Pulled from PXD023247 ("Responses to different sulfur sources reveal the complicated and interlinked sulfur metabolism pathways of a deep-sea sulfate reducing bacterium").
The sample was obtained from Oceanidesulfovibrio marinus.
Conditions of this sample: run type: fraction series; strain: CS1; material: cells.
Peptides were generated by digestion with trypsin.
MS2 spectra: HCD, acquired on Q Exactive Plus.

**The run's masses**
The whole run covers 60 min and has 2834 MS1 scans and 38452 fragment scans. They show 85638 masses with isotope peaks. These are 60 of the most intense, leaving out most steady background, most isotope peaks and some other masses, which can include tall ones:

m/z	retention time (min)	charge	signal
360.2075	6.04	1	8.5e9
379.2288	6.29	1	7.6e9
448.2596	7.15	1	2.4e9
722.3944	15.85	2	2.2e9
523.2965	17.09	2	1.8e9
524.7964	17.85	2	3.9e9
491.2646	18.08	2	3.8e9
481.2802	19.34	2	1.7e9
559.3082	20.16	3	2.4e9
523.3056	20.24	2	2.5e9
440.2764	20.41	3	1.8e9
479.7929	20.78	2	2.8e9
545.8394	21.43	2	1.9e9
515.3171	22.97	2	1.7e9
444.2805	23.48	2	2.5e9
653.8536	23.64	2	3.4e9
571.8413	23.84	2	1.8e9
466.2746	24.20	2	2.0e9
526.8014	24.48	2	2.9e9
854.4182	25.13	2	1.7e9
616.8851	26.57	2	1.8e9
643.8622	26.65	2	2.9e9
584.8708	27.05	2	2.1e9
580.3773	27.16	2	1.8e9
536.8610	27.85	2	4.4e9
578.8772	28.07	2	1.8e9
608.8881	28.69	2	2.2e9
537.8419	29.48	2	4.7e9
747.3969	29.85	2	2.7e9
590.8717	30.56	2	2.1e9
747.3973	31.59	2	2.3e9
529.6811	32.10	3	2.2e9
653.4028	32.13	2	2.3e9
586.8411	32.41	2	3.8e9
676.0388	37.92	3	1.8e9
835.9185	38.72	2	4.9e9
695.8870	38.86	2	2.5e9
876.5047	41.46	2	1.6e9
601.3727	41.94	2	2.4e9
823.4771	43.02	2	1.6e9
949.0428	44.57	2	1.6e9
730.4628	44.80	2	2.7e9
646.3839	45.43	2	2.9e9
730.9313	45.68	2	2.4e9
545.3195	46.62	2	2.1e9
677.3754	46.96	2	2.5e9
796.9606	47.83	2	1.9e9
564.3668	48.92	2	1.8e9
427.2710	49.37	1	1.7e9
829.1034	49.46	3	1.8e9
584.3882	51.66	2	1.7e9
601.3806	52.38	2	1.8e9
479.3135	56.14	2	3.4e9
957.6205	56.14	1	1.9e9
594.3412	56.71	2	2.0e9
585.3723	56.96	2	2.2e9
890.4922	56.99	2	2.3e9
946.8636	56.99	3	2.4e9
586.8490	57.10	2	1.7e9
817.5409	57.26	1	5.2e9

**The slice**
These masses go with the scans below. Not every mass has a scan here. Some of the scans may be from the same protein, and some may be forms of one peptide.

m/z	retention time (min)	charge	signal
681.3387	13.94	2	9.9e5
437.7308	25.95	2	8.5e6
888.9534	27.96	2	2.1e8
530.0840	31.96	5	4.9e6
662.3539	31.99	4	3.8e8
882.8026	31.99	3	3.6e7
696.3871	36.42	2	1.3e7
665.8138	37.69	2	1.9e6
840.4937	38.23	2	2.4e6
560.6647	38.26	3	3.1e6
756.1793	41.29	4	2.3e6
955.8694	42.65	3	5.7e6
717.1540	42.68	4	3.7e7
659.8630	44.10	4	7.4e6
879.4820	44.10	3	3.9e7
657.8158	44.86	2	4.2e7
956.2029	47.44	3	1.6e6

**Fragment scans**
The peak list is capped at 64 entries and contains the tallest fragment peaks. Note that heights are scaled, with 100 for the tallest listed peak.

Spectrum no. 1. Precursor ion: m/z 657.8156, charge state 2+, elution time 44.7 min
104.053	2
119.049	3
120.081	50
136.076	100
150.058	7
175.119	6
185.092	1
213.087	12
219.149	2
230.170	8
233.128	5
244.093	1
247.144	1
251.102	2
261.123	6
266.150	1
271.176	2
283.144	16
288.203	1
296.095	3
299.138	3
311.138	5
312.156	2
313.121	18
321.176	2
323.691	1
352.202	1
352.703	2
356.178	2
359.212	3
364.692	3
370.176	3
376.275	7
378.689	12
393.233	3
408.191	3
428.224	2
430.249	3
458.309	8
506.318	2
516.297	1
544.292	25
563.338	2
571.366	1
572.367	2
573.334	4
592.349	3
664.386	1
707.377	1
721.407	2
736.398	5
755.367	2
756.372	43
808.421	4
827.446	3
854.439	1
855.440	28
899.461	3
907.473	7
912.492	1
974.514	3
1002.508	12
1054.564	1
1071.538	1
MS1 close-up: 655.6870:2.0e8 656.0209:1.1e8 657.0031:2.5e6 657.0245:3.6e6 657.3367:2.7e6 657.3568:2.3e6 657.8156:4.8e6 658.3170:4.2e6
Sequence: [+229.1629]-EANPDVFYM
Confidence: secure
Protein: Branched-chain amino acid ABC transporter substrate-binding protein (DQK91_04950, A0A6P1ZNW6)
Peak identities:
immonium M 104.053
immonium F 120.081
immonium Y 136.076
y1 150.058
int(PD-CO) 185.092
int(PD) 213.087
int(VF-CO) 219.149
intact tag 230.170
int(VF) 247.144
int(FY-CO) 283.144
int(FY) 311.138
int(PDV) 312.156
y2 313.121
b1 359.212
b2 430.249
a3 516.297
b3 544.292
b5 756.372
a6 827.446
b6 855.440
a7 974.514
b7 1002.508

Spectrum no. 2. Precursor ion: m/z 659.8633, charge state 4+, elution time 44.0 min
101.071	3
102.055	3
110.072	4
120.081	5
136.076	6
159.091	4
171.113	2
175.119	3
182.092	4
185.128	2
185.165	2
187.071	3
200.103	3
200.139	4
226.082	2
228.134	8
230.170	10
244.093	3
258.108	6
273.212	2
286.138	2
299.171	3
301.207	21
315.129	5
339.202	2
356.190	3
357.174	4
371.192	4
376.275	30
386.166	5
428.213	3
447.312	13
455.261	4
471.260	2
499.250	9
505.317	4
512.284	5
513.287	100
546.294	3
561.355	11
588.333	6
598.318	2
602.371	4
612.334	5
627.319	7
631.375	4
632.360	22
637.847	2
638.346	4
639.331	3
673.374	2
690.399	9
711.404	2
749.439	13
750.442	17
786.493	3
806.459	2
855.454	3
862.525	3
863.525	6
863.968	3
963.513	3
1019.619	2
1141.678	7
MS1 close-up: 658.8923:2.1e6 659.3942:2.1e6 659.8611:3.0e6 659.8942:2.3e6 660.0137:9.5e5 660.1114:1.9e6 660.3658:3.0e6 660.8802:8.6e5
Sequence: AGIDAAIVAQDAVYHPQLIENAK[+229.1629]
Confidence: secure
Protein: Branched-chain amino acid ABC transporter substrate-binding protein (DQK91_04950, A0A6P1ZNW6)
Peak identities:
a2 101.071
immonium E 102.055
immonium H 110.072
immonium Y 136.076
intact tag 230.170
int(DAA) 258.108
int(GID) 286.138
int(VAQ) 299.171
int(AQD) 315.129
int(PQL) 339.202
b4 357.174
int(IDAA) 371.192
y1 376.275
int(AQDA) 386.166
b5 428.213
y2 447.312
b6 499.250
y3 561.355
b7 612.334
y4-NH3 673.374
y4 690.399
b8 711.404
y12(2+) 806.459
y13-NH3(2+) 855.454
y13(2+) 863.968
y15(2+) 963.513
y8 1141.678

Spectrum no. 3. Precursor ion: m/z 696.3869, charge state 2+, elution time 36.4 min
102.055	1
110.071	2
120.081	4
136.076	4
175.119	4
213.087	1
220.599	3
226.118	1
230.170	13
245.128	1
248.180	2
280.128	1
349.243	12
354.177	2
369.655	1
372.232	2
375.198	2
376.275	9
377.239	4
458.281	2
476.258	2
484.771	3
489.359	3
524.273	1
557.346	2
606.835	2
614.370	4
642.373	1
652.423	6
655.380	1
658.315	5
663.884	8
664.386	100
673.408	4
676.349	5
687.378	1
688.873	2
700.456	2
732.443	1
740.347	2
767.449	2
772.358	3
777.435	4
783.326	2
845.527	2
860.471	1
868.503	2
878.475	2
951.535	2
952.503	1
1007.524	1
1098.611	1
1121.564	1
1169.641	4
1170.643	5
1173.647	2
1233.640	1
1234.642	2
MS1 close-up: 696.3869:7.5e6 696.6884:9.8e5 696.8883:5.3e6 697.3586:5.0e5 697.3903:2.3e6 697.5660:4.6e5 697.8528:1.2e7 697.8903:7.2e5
Sequence: [+229.1629]-FM[+15.9949]TDYLK[+229.1629]
Confidence: secure
Protein: Branched-chain amino acid ABC transporter substrate-binding protein (DQK91_04950, A0A6P1ZNW6)
Peak identities:
immonium F 120.081
immonium Y 136.076
intact tag 230.170
a1 349.243
y1 376.275
b1 377.239
y2 489.359
b2 524.273
y3 652.423
precursor-CH4SO(2+) 664.386
b4-CH4SO 676.349
precursor-H2O(2+) 687.378
b4 740.347
y4 767.449
y5 868.503
y6-CH4SO 951.535

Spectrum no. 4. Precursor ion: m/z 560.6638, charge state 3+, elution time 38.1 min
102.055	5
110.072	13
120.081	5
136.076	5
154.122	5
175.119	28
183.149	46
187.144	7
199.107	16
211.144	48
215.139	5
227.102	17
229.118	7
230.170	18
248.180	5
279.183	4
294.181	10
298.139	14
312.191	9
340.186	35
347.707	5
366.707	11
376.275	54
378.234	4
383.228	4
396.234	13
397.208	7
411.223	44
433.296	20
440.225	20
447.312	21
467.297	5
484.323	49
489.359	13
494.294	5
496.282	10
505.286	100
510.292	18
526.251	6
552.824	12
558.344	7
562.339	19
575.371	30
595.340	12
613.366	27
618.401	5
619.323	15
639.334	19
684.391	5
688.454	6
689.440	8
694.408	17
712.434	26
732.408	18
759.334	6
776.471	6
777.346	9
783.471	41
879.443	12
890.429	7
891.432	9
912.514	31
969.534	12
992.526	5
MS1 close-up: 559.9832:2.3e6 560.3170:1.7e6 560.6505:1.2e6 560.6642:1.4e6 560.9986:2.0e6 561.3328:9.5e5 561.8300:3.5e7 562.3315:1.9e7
Sequence: [+229.1629]-SSSGALM[+15.9949]LIQAK[+229.1629]
Confidence: secure
Protein: Branched-chain amino acid ABC transporter substrate-binding protein (DQK91_04950, A0A6P1ZNW6)
Peak identities:
intact tag 230.170
y1 376.275
y2 447.312
y3-NH3 558.344
y3 575.371
b5 619.323
y4 688.454
b6 732.408
b7 879.443
b8 992.526

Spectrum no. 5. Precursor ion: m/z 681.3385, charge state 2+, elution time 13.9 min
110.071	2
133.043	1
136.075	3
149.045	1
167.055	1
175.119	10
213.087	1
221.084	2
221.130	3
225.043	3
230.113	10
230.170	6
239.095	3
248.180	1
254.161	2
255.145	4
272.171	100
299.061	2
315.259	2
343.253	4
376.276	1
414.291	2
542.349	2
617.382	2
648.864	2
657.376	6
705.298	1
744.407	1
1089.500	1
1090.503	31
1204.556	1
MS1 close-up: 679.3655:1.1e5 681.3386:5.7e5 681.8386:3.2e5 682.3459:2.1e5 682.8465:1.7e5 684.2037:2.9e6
Sequence: [+229.1629]-LAQDSAC[+57.0215]DPR
Confidence: secure
Protein: Branched-chain amino acid ABC transporter substrate-binding protein (DQK91_04950, A0A6P1ZNW6)
Peak identities:
immonium C(cam) 133.043
y1 175.119
int(DP) 213.087
intact tag 230.170
y2-H2O 254.161
y2-NH3 255.145
y2 272.171
a1 315.259
b1 343.253
b2 414.291
b3 542.349
b4 657.376
y6 705.298
b5 744.407
b8 1090.503

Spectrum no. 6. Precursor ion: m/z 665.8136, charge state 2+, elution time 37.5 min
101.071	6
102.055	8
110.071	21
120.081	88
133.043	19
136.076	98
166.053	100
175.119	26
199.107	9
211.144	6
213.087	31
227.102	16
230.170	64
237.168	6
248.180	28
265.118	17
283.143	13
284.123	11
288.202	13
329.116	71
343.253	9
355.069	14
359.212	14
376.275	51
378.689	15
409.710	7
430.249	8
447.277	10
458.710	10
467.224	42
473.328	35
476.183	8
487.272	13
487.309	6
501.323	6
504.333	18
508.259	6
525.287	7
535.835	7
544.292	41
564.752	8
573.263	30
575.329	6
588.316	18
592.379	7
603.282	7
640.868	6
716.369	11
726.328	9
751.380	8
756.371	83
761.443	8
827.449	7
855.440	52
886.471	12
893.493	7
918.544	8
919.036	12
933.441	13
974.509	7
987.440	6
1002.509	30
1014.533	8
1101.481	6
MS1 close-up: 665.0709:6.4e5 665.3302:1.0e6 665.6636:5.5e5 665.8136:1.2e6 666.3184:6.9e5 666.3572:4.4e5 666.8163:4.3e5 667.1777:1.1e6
Against scan 1, this peptide measures about 16.00 Da heavier. Recurring here: that scan's b1, b2, b3, b5, b6 and b7. Moved by the same mass: that scan's y1 to 166.053, y2 to 329.116.
Sequence: [+229.1629]-EANPDVFYM[+15.9949]
Confidence: secure
Protein: Branched-chain amino acid ABC transporter substrate-binding protein (DQK91_04950, A0A6P1ZNW6)
Peak identities:
immonium E 102.055
immonium F 120.081
immonium Y 136.076
y1 166.053
int(PD) 213.087
intact tag 230.170
y2-CH4SO 265.118
y2 329.116
b1 359.212
b2 430.249
y3 476.183
b3 544.292
b5 756.371
a6 827.449
b6 855.440
a7 974.509
b7 1002.509

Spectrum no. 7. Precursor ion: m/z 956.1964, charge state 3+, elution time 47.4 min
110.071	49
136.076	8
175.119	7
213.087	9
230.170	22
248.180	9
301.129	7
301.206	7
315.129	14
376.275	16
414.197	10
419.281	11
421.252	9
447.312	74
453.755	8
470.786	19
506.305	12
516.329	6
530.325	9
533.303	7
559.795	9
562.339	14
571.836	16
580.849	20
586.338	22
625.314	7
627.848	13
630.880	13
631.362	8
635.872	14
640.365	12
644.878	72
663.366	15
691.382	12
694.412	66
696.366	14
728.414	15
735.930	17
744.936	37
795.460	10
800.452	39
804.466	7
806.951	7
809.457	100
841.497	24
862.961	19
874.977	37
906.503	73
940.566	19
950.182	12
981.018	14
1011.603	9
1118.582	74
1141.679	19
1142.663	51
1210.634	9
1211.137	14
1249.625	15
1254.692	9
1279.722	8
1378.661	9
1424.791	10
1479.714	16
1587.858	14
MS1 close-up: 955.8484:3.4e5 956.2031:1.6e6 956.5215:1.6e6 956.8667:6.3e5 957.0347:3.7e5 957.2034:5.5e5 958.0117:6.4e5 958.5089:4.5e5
Sequence: [+229.1629]-AGIDAAIVAQDAVYHPQLIEN[+0.9840]AK[+229.1629]
Confidence: secure
Protein: Branched-chain amino acid ABC transporter substrate-binding protein (DQK91_04950, A0A6P1ZNW6)
Peak identities:
immonium H 110.071
immonium Y 136.076
intact tag 230.170
b1 301.206
int(AQD) 315.129
y1 376.275
int(VAQD) 414.197
y2 447.312
y3 562.339
y8(2+) 571.836
b4 586.338
y9-H2O(2+) 631.362
y9(2+) 640.365
y4 691.382
b6 728.414
y5 804.466
y12(2+) 806.951
b7 841.497
b15(2+) 862.961
b8 940.566
precursor-H2O(3+) 950.182
b9 1011.603
y8 1142.663
b21(2+) 1210.634
b21(2+) 13C 1211.137
b11 1254.692
y9 1279.722
b13 1424.791
b14 1587.858

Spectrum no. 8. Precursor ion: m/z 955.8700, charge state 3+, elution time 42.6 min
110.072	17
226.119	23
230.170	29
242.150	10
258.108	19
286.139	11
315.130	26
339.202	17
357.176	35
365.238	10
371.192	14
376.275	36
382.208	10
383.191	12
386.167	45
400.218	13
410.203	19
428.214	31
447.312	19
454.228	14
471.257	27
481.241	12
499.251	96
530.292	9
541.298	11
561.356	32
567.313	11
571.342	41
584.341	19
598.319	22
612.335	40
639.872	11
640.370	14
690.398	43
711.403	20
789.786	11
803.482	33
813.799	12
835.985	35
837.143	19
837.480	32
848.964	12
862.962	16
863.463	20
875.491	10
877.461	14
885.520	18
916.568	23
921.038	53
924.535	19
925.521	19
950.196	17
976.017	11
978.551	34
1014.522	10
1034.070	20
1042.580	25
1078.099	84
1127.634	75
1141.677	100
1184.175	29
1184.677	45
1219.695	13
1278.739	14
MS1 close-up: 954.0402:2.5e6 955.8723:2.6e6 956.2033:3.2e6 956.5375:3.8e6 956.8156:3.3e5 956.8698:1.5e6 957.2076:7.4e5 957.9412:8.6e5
Relative to scan 2, the neutral mass is about 229.16 Da heavier. Recurring here: that scan's y1, y2, y3, y4 and y8.
Sequence: [+229.1629]-AGIDAAIVAQDAVYHPQLIENAK[+229.1629]
Confidence: probable
Protein: Branched-chain amino acid ABC transporter substrate-binding protein (DQK91_04950, A0A6P1ZNW6)
Peak identities:
immonium H 110.072
intact tag 230.170
int(DAA) 258.108
int(GID) 286.139
int(AQD) 315.130
int(PQL) 339.202
int(IEN) 357.176
int(IDAA) 371.192
y1 376.275
int(AQDA) 386.167
int(IENA) 428.214
y2 447.312
y3 561.356
y8(2+) 571.342
y9(2+) 639.872
y9(2+) 13C 640.370
y4 690.398
y5 803.482
b15(2+) 862.962
b15(2+) 13C 863.463
y6 916.568
precursor-NH3(3+) 950.196
y8 1141.677
y9 1278.739

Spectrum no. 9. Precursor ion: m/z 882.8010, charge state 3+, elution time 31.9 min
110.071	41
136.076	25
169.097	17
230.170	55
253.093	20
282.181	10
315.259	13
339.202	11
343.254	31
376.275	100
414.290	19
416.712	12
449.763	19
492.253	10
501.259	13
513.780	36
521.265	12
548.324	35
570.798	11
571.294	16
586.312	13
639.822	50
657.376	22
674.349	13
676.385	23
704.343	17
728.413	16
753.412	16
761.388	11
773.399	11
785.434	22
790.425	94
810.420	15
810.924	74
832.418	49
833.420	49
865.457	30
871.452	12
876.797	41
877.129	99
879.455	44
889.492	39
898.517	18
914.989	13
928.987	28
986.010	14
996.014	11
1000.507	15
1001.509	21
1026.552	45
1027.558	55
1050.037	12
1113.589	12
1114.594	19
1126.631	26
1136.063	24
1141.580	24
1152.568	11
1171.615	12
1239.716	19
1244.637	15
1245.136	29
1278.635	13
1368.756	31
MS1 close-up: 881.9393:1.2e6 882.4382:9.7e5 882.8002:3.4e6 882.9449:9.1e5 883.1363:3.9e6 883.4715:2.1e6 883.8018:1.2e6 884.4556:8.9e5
Sequence: [+229.1629]-LANEAGIEVIEHDHVNQGDK[+229.1629]
Confidence: secure
Protein: Branched-chain amino acid ABC transporter substrate-binding protein (DQK91_04950, A0A6P1ZNW6)
Peak identities:
immonium H 110.071
intact tag 230.170
int(HD) 253.093
a1 315.259
b1 343.254
y1 376.275
b2 414.290
y7(2+) 513.780
y3 548.324
y8(2+) 571.294
y9(2+) 639.822
b4 657.376
y4 676.385
y10(2+) 704.343
b5 728.413
b12(2+) 753.412
y5-NH3 773.399
b6 785.434
y5 790.425
y12(2+) 810.420
b13(2+) 810.924
precursor-H2O(3+) 876.797
precursor-NH3(3+) 877.129
b14(2+) 879.455
y6 889.492
b7 898.517
b15(2+) 928.987
b16(2+) 986.010
y7 1026.552
b8 1027.558
b17(2+) 1050.037
b9 1126.631
b19(2+) 1136.063
y8 1141.580
y19(2+) 1152.568
b10 1239.716
y9 1278.635
b11 1368.756

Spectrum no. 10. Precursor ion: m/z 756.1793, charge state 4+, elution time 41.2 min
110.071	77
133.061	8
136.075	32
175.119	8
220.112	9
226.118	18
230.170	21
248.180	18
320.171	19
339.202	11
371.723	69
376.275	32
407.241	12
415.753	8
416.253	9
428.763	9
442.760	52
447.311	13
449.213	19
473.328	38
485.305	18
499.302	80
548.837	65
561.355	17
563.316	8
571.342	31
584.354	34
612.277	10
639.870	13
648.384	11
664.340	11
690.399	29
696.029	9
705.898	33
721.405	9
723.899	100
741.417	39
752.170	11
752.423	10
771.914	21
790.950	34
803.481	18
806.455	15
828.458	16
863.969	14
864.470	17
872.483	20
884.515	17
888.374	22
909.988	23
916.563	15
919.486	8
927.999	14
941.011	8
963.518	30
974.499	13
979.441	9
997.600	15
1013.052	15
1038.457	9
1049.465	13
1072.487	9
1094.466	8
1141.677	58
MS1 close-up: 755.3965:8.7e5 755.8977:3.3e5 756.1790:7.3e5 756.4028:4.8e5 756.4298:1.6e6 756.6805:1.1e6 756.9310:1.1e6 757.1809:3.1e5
Against scan 8, the neutral mass is about 156.10 Da heavier. The peaks in common include scan 8's y2, y3, y4, y5, y6, y8, y8(2+) and y9(2+). Moved by the same mass, divided by the ion's charge: scan 8's b15(2+) to 941.011 (b16(2+) here).
Sequence: [+229.1629]-RAGIDAAIVAQDAVYHPQLIENAK[+229.1629]
Confidence: secure
Protein: Branched-chain amino acid ABC transporter substrate-binding protein (DQK91_04950, A0A6P1ZNW6)
Peak identities:
immonium H 110.071
immonium Y 136.075
int(PQ) 226.118
intact tag 230.170
int(PQL) 339.202
b5(2+) 371.723
y1 376.275
b6(2+) 407.241
b7(2+) 442.760
y2 447.311
b8(2+) 499.302
b9(2+) 548.837
y3 561.355
y8(2+) 571.342
b10(2+) 584.354
y9(2+) 639.870
b11(2+) 648.384
y4 690.399
b12(2+) 705.898
y10(2+) 721.405
b13(2+) 741.417
b14(2+) 790.950
y5 803.481
y12(2+) 806.455
y13(2+) 863.969
y13(2+) 13C 864.470
b15(2+) 872.483
b7 884.515
y6 916.563
y14-NH3(2+) 919.486
y14(2+) 927.999
b16(2+) 941.011
y15(2+) 963.518
b8 997.600
y16(2+) 1013.052
y8 1141.677
Probably mixed in: [+229.1629]-YGYC[+57.0215]DIAVDGEEGVDAFR, charge 3, m/z 755.68; its peaks: y1 175.119, y6 664.340, b5 888.374, y9 979.441, y10 1094.466

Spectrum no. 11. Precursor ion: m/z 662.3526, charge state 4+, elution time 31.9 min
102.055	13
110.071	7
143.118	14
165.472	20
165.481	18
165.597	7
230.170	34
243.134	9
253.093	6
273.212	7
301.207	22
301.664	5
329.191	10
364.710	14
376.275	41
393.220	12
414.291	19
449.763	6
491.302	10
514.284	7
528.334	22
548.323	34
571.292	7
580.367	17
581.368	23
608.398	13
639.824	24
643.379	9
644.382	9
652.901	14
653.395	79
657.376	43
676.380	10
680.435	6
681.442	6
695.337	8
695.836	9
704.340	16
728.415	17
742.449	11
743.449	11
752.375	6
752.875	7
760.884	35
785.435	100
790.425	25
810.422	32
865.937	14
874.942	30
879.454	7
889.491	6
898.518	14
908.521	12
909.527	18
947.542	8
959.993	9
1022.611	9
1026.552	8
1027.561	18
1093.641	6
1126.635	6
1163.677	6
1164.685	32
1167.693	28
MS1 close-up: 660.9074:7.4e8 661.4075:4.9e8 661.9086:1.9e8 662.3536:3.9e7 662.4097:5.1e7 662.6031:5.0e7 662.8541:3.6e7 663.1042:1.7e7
The same neutral mass as scan 9, in a different charge state and at about the same time. Shared peaks include that scan's y4, y5, y6, y7, y8(2+), y9(2+), y10(2+) and y12(2+).
Sequence: [+229.1629]-LANEAGIEVIEHDHVNQGDK[+229.1629]
Confidence: secure
Protein: Branched-chain amino acid ABC transporter substrate-binding protein (DQK91_04950, A0A6P1ZNW6)
Peak identities:
immonium E 102.055
immonium H 110.071
intact tag 230.170
int(IE) 243.134
int(HD) 253.093
y1 376.275
b2 414.291
y2 491.302
b3 528.334
y3 548.323
y8(2+) 571.292
y9(2+) 639.824
b4 657.376
y4 676.380
y10-H2O(2+) 695.337
y10-NH3(2+) 695.836
y10(2+) 704.340
b5 728.415
y11-NH3(2+) 752.375
y11-NH3(2+) 13C 752.875
y11(2+) 760.884
b6 785.435
y5 790.425
y12(2+) 810.422
y13-H2O(2+) 865.937
y13(2+) 874.942
b14(2+) 879.454
y6 889.491
b7 898.518
y15(2+) 959.993
y7 1026.552
b8 1027.561
b9 1126.635

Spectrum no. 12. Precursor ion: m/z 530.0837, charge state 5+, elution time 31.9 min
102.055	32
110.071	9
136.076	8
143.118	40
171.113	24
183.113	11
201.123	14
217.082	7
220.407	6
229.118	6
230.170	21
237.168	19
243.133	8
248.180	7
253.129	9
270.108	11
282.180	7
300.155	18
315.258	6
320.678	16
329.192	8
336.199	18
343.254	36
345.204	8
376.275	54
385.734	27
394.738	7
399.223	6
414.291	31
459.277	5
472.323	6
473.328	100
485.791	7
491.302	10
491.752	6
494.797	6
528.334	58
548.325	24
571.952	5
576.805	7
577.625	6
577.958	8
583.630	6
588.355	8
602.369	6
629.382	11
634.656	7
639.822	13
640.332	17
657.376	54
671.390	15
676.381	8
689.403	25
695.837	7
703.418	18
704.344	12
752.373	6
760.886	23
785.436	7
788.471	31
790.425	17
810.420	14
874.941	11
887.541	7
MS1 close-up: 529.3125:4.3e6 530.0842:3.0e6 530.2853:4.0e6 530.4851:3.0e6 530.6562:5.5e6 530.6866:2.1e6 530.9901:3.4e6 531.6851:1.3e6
Same neutral mass as scan 11, at another charge and at about the same time. Shared peaks include that scan's y3, y4, y5, y9(2+), y10(2+), y11(2+), y12(2+) and y13(2+).
Sequence: [+229.1629]-LANEAGIEVIEHDHVNQGDK[+229.1629]
Confidence: secure
Protein: Branched-chain amino acid ABC transporter substrate-binding protein (DQK91_04950, A0A6P1ZNW6)
Peak identities:
immonium E 102.055
immonium H 110.071
int(GI-CO) 143.118
int(GI) 171.113
int(EV-CO) 201.123
int(EV) 229.118
intact tag 230.170
int(IE) 243.133
int(GIE) 300.155
a1 315.258
b1 343.254
y1 376.275
int(GIEV) 399.223
b2 414.291
y2 491.302
b3 528.334
y3 548.325
y13(3+) 583.630
a4 629.382
y9(2+) 639.822
y15(3+) 640.332
b4 657.376
y4 676.381
y10-NH3(2+) 695.837
y10(2+) 704.344
y11-NH3(2+) 752.373
y11(2+) 760.886
b6 785.436
y5 790.425
y12(2+) 810.420
y13(2+) 874.941

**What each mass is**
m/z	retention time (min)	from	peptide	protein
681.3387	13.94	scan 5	[+229.1629]-LAQDSAC[+57.0215]DPR	Branched-chain amino acid ABC transporter substrate-binding protein (A0A6P1ZNW6)
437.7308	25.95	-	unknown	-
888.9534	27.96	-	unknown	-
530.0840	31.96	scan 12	[+229.1629]-LANEAGIEVIEHDHVNQGDK[+229.1629]	Branched-chain amino acid ABC transporter substrate-binding protein (A0A6P1ZNW6)
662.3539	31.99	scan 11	[+229.1629]-LANEAGIEVIEHDHVNQGDK[+229.1629]	Branched-chain amino acid ABC transporter substrate-binding protein (A0A6P1ZNW6)
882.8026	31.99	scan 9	[+229.1629]-LANEAGIEVIEHDHVNQGDK[+229.1629]	Branched-chain amino acid ABC transporter substrate-binding protein (A0A6P1ZNW6)
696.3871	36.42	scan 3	[+229.1629]-FM[+15.9949]TDYLK[+229.1629]	Branched-chain amino acid ABC transporter substrate-binding protein (A0A6P1ZNW6)
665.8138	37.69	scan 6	[+229.1629]-EANPDVFYM[+15.9949]	Branched-chain amino acid ABC transporter substrate-binding protein (A0A6P1ZNW6)
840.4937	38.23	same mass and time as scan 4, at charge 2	[+229.1629]-SSSGALM[+15.9949]LIQAK[+229.1629]	Branched-chain amino acid ABC transporter substrate-binding protein (A0A6P1ZNW6)
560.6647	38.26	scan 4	[+229.1629]-SSSGALM[+15.9949]LIQAK[+229.1629]	Branched-chain amino acid ABC transporter substrate-binding protein (A0A6P1ZNW6)
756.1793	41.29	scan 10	[+229.1629]-RAGIDAAIVAQDAVYHPQLIENAK[+229.1629]	Branched-chain amino acid ABC transporter substrate-binding protein (A0A6P1ZNW6)
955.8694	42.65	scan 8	[+229.1629]-AGIDAAIVAQDAVYHPQLIENAK[+229.1629]	Branched-chain amino acid ABC transporter substrate-binding protein (A0A6P1ZNW6)
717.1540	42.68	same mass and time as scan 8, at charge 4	[+229.1629]-AGIDAAIVAQDAVYHPQLIENAK[+229.1629]	Branched-chain amino acid ABC transporter substrate-binding protein (A0A6P1ZNW6)
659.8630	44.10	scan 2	AGIDAAIVAQDAVYHPQLIENAK[+229.1629]	Branched-chain amino acid ABC transporter substrate-binding protein (A0A6P1ZNW6)
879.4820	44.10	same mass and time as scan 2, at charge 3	AGIDAAIVAQDAVYHPQLIENAK[+229.1629]	Branched-chain amino acid ABC transporter substrate-binding protein (A0A6P1ZNW6)
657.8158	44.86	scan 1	[+229.1629]-EANPDVFYM	Branched-chain amino acid ABC transporter substrate-binding protein (A0A6P1ZNW6)
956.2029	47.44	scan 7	[+229.1629]-AGIDAAIVAQDAVYHPQLIEN[+0.9840]AK[+229.1629]	Branched-chain amino acid ABC transporter substrate-binding protein (A0A6P1ZNW6)

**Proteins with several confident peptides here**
- Scans 1, 2, 3, 4, 5, 6, 7, 8, 9, 10, 11 and 12: 7 peptides of Branched-chain amino acid ABC transporter substrate-binding protein (DQK91_04950, A0A6P1ZNW6). These scans cover residues 73-82, 157-163, 187-206, 217-225 and 230-265 of its 377 residues.